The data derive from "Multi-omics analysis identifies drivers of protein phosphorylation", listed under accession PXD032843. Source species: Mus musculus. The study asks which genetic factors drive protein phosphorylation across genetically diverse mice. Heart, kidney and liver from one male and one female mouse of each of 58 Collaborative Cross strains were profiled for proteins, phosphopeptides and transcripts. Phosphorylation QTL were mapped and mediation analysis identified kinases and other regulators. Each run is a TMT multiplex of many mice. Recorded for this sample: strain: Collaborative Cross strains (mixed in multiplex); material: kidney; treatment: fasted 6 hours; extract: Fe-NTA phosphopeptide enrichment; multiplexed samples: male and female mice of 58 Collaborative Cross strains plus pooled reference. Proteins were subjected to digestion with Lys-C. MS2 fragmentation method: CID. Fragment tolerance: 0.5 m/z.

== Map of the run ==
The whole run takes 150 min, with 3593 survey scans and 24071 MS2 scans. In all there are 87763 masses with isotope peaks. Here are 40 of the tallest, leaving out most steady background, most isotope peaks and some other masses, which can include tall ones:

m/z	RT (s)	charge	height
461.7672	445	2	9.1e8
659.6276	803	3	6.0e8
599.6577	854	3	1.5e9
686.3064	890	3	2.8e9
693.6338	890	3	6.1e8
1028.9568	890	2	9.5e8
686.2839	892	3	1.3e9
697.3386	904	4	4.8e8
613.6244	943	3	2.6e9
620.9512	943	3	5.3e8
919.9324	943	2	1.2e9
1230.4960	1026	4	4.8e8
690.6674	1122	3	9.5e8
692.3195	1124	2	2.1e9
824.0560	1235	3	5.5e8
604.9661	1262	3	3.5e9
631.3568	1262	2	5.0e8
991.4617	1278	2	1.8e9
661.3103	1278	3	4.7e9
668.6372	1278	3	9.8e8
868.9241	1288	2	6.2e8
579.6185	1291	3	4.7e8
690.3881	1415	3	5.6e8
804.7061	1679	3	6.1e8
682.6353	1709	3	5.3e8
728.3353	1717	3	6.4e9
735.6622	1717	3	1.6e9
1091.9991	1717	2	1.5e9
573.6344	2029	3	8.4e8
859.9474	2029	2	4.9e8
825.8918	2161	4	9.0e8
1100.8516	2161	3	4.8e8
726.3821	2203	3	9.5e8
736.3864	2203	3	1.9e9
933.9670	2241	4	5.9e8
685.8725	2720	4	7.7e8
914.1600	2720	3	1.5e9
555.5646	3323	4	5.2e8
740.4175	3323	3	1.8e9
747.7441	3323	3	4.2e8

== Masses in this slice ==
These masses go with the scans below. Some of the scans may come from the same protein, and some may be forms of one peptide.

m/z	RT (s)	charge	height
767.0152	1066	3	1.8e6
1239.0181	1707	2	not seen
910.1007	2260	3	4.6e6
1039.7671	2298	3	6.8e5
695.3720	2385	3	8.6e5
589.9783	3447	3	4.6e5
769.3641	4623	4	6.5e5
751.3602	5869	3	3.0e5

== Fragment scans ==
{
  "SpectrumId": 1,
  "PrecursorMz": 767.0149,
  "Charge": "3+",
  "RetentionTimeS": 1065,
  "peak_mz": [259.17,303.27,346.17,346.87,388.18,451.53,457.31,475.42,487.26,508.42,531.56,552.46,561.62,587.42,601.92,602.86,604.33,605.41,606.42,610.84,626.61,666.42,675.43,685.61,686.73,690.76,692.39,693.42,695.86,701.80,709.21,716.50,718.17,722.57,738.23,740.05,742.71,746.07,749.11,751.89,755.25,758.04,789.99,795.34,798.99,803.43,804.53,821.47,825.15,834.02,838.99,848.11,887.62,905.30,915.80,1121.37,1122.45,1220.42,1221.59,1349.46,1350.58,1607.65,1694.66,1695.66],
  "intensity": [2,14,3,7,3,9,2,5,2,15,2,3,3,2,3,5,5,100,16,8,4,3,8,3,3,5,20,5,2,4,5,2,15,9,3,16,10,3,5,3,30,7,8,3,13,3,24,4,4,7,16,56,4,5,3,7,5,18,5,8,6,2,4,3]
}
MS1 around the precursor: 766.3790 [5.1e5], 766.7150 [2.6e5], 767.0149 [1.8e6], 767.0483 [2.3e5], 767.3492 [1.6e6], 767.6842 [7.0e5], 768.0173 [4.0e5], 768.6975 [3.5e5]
Candidate sequences: {"(tmtpro)-STC(cam)GDS(ph)EVEEESPGK(tmtpro)": "very likely"}
Protein: Bromodomain-containing protein 1 (Brd1, G5E8P1)
Fragment matches:
303.27 → y3^2
508.42 → y2
587.42 → y3-H2O
605.41 → y3
606.42 → y3 M+1
610.84 → b8^2
666.42 → b9-H2O^2
690.76 → b10-H3PO4^2
692.39 → y4
693.42 → y4 M+1
740.05 → b10^2
755.25 → b11-H3PO4^2
798.99 → b12-H3PO4^2
803.43 → y5-H2O
804.53 → b11^2
821.47 → y5
838.99 → b12-H2O^2
848.11 → b12^2
905.30 → y14-H3PO4^2
915.80 → b14-H2O^2
1121.37 → b7
1220.42 → b8
1221.59 → b8 M+1
1349.46 → b9
1350.58 → b9 M+1
1607.65 → b11
1694.66 → b12
1695.66 → b12 M+1

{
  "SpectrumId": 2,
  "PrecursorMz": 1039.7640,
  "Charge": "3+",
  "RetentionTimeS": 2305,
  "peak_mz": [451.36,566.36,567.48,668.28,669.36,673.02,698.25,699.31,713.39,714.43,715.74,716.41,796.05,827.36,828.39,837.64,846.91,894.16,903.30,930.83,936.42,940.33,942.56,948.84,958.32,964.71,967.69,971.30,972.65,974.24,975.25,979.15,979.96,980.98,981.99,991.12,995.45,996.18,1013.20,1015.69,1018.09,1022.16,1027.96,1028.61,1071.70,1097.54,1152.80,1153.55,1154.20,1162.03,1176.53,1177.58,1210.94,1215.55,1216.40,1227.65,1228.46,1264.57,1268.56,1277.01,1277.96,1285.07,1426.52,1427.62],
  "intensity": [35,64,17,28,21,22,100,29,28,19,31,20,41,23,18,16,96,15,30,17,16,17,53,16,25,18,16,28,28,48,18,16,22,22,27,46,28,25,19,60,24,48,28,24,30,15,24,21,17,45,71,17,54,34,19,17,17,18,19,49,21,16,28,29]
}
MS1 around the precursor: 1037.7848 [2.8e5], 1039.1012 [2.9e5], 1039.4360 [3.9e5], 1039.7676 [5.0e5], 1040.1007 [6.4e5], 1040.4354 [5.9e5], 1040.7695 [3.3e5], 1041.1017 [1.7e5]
Candidate sequences: {"(tmtpro)-DYDPYS(ph)DGETC(cam)SQGSEDNFDK(tmtpro)": "likely", "(tmtpro)-DYDPYSDGET(ph)C(cam)SQGSEDNFDK(tmtpro)": "long shot", "(tmtpro)-DYDPYSDGETC(cam)S(ph)QGSEDNFDK(tmtpro)": "long shot"}
Protein: Zinc finger CCCH domain-containing protein 8 (Zc3h8, Q9JJ48)
Fragment matches for the first candidate:
451.36 → y1
566.36 → y2
567.48 → y2 M+1
698.25 → b3
699.31 → b3 M+1
713.39 → y3
715.74 → y10^2 or b10-H3PO4^2
796.05 → y11^2
827.36 → y4
942.56 → y5
958.32 → b5
1154.20 → b18-H3PO4^2
1162.03 → y17^2
1210.94 → y18^2
1215.55 → y8
1216.40 → y8 M+1
1227.65 → b19-H3PO4^2
1285.07 → b20-H3PO4^2
1426.52 → b9
1427.62 → b9 M+1

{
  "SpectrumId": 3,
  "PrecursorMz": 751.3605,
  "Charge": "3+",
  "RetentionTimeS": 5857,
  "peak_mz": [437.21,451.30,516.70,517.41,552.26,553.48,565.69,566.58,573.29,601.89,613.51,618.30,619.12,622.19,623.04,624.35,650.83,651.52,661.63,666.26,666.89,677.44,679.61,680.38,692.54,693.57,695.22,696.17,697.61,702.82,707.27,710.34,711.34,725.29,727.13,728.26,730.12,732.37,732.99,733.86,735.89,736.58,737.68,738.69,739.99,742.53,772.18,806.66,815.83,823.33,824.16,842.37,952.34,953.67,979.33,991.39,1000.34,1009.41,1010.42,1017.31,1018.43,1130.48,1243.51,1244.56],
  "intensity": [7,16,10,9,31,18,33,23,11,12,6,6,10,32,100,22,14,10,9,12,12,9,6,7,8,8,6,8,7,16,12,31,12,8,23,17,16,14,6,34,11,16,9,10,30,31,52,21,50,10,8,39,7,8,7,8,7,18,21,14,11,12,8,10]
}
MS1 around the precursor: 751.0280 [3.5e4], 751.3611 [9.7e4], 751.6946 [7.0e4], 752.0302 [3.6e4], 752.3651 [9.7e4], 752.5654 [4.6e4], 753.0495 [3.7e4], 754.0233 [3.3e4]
Candidate sequences: {"(tmtpro)-SLS(ph)ESELIGELSADFDR": "toss-up", "(tmtpro)-SLSES(ph)ELIGELSADFDR": "long shot", "(tmtpro)-S(ph)LSESELIGELSADFDR": "long shot"}
Protein: Calpastatin (Cast, P51125)
Fragment matches for the first candidate:
437.21 → y3
552.26 → y4
573.29 → b8-H3PO4^2
601.89 → b9-H3PO4^2
613.51 → b8-H2O^2
618.30 → y11^2
622.19 → b8^2
650.83 → b9^2
666.26 → b10-H3PO4^2
710.34 → y6
711.34 → y6 M+1
772.18 → b11^2
815.83 → b12^2
823.33 → y7
952.34 → y8
991.39 → y9-H2O
1009.41 → y9
1017.31 → b6
1018.43 → b6 M+1
1130.48 → b7
1243.51 → b8

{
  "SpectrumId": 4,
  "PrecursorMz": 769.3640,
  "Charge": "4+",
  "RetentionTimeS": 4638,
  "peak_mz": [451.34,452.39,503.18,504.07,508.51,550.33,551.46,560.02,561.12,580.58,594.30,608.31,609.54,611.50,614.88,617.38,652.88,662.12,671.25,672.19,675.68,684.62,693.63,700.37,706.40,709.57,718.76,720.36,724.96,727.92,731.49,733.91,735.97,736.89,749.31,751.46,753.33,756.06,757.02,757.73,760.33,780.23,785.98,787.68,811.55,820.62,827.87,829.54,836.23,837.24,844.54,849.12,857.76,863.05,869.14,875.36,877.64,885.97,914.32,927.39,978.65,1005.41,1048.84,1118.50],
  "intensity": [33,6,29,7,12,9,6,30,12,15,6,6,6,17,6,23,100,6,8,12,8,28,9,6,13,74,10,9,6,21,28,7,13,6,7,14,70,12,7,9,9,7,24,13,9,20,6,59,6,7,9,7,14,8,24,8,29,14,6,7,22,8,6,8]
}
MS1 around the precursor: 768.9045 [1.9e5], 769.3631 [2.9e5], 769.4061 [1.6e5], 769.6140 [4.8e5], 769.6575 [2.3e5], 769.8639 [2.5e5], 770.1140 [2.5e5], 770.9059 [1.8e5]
Candidate sequences: {"(tmtpro)-PMGTDQAIDALSSDFTC(cam)SS(ph)PTGK(tmtpro)": "likely", "(tmtpro)-PMGTDQAIDALSSDFTC(cam)S(ph)SPTGK(tmtpro)": "long shot", "(tmtpro)-PMGTDQAIDALSSDFT(ph)C(cam)SSPTGK(tmtpro)": "long shot"}
Protein: Calpastatin (Cast, P51125)
Fragment matches for the first candidate:
451.34 → y1
452.39 → y1 M+1
508.51 → y2
560.02 → b8^2
611.50 → y8^2
652.88 → b10^2
706.40 → y4
709.57 → b11^2
753.33 → b12^2
785.98 → y11^2
829.54 → y12^2
885.97 → y13^2
1005.41 → b7
1118.50 → b8

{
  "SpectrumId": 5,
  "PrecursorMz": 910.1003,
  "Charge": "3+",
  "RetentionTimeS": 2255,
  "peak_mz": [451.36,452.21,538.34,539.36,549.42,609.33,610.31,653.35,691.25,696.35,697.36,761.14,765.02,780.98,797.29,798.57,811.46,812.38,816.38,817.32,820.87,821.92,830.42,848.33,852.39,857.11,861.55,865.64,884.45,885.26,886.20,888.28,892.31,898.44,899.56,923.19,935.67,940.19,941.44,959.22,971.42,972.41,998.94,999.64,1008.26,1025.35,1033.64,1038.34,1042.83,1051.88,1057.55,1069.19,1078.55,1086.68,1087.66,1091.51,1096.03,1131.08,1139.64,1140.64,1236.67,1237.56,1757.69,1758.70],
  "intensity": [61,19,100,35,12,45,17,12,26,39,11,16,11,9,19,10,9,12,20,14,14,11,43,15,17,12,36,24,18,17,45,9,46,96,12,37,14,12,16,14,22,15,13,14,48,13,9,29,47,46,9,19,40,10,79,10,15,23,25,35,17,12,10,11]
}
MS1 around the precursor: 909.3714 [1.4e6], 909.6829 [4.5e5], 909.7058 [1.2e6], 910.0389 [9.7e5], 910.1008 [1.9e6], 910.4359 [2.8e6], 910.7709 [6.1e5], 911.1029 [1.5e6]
Candidate sequences: {"(tmtpro)-SFNYSPSSS(ph)TSEVSSTSASK(tmtpro)": "long shot", "(tmtpro)-SFNYSPSS(ph)STSEVSSTSASK(tmtpro)": "long shot", "(tmtpro)-SFNYSPSSSTS(ph)EVSSTSASK(tmtpro)": "long shot", "(tmtpro)-SFNYS(ph)PSSSTSEVSSTSASK(tmtpro)": "long shot"}
Protein: Regulation of nuclear pre-mRNA domain-containing protein 2 (Rprd2, Q6NXI6), if the peptide is right
Fragment matches for the first candidate:
451.36 → y1
452.21 → y1 M+1
538.34 → y2
609.33 → y3
610.31 → y3 M+1
653.35 → b3
696.35 → y4
697.36 → y4 M+1
780.98 → b12-H3PO4^2
797.29 → y5
812.38 → y13-H2O^2
816.38 → b4
884.45 → y6
923.19 → b14^2
971.42 → y7
972.41 → y7 M+1
1008.26 → b16-H2O^2
1038.34 → y17^2
1087.66 → b7
1139.64 → b19^2
1757.69 → b13
1758.70 → b13 M+1

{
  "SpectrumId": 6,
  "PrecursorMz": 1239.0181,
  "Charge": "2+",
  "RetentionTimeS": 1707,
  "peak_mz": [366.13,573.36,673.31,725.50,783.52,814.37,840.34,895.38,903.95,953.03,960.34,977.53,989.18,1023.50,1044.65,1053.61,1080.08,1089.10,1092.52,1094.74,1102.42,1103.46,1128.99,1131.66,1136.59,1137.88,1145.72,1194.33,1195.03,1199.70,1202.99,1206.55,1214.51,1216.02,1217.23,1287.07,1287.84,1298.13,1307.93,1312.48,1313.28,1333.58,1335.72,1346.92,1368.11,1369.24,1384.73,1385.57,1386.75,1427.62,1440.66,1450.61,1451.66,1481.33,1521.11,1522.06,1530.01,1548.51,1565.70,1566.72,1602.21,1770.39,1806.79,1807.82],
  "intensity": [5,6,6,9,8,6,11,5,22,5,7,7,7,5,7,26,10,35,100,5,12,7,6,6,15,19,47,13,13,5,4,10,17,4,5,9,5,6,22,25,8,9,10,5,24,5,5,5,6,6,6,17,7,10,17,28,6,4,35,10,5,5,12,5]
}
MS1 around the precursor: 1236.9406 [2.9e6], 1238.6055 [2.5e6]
Candidate sequences: {"(tmtpro)-REEEEDNEDDGS(ph)DLGEALA": "near certain"}
Protein: Chromatin accessibility complex protein 1 (Chrac1, Q9JKP8)
Fragment matches:
814.37 → y9-H3PO4
903.95 → b13-H3PO4^2
977.53 → b5
1053.61 → b16-H3PO4^2
1089.10 → b17-H3PO4^2
1092.52 → b6
1102.42 → b16^2
1137.88 → b17^2
1145.72 → b18-H3PO4^2
1206.55 → b7
1335.72 → b8
1385.57 → y13
1450.61 → b9
1451.66 → b9 M+1
1565.70 → b10
1566.72 → b10 M+1
1806.79 → b13-H3PO4
1807.82 → b13-H3PO4 M+1

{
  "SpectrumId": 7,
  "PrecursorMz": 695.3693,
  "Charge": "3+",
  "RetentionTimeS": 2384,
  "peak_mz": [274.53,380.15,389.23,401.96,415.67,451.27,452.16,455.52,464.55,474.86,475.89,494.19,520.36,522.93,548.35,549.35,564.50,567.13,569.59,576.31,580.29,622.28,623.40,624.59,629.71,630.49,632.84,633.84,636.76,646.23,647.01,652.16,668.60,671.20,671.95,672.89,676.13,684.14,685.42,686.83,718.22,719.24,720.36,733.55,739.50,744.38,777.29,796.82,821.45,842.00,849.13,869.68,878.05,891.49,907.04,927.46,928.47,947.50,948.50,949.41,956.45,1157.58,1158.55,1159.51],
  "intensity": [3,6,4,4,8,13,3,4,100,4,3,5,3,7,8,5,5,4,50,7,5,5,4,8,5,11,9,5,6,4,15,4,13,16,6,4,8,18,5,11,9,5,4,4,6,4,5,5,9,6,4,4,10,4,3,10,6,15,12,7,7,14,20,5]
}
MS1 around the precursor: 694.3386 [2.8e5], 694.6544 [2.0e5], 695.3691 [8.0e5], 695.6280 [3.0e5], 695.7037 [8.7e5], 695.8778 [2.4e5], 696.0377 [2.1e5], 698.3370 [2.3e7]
Candidate sequences: {"(tmtpro)-NEGITQPLPDS(ph)PK(tmtpro)": "near certain"}
Protein: Calpastatin (Cast, P51125)
Fragment matches:
451.27 → y1
452.16 → y1 M+1
464.55 → y5^2
522.93 → b7^2
548.35 → y2
569.59 → y7^2
684.14 → y9^2
685.42 → b10^2
927.46 → y5
928.47 → y5 M+1
947.50 → b6
1157.58 → b8

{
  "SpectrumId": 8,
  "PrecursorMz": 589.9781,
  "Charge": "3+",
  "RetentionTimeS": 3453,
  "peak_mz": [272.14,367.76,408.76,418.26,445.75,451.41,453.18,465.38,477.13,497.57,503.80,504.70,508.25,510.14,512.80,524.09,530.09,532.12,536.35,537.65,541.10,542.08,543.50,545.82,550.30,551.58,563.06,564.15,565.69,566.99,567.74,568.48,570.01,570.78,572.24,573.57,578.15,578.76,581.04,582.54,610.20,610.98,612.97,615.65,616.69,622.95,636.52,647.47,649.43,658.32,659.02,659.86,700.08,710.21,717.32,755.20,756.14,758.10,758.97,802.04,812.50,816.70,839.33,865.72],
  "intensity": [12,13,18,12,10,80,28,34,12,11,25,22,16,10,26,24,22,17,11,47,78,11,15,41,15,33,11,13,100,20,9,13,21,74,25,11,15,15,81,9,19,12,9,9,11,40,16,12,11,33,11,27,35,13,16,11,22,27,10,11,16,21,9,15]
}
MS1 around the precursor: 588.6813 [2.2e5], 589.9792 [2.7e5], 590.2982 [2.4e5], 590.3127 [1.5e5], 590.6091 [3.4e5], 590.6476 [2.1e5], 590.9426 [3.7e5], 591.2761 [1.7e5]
Candidate sequences: {"(tmtpro)-AELVVIEDAAT(ph)PR": "very likely"}
Protein: Paralemmin-1 (Palm, Q9Z0P4)
Fragment matches:
272.14 → y2
453.18 → y3
465.38 → b6^2
524.09 → y4
530.09 → b7^2
622.95 → b9^2
658.32 → b10^2
700.08 → b11-H3PO4^2
710.21 → y6
717.32 → b4
839.33 → y7

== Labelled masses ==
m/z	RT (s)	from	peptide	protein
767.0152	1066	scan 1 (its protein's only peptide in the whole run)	(tmtpro)-STC(cam)GDS(ph)EVEEESPGK(tmtpro)	Brd1 (rests on one peptide)
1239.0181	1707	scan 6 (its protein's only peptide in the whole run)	(tmtpro)-REEEEDNEDDGS(ph)DLGEALA	Chrac1 (rests on one peptide)
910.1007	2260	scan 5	(tmtpro)-SFNYSPSSS(ph)TSEVSSTSASK(tmtpro) (only a guess)	Rprd2, if the peptide is right
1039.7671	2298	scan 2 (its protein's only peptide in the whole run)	(tmtpro)-DYDPYS(ph)DGETC(cam)SQGSEDNFDK(tmtpro) (site uncertain)	Zc3h8 (rests on one peptide)
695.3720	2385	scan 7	(tmtpro)-NEGITQPLPDS(ph)PK(tmtpro)	Cast
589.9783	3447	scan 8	(tmtpro)-AELVVIEDAAT(ph)PR	Palm
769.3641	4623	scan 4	(tmtpro)-PMGTDQAIDALSSDFTC(cam)SS(ph)PTGK(tmtpro) (site uncertain)	Cast
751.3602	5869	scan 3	(tmtpro)-SLS(ph)ESELIGELSADFDR (site uncertain)	Cast

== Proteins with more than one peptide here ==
- Scans 3, 4 and 7: 3 peptides of Calpastatin (Cast, P51125). These scans cover residues 293-328 and 442-458 of its 788 residues.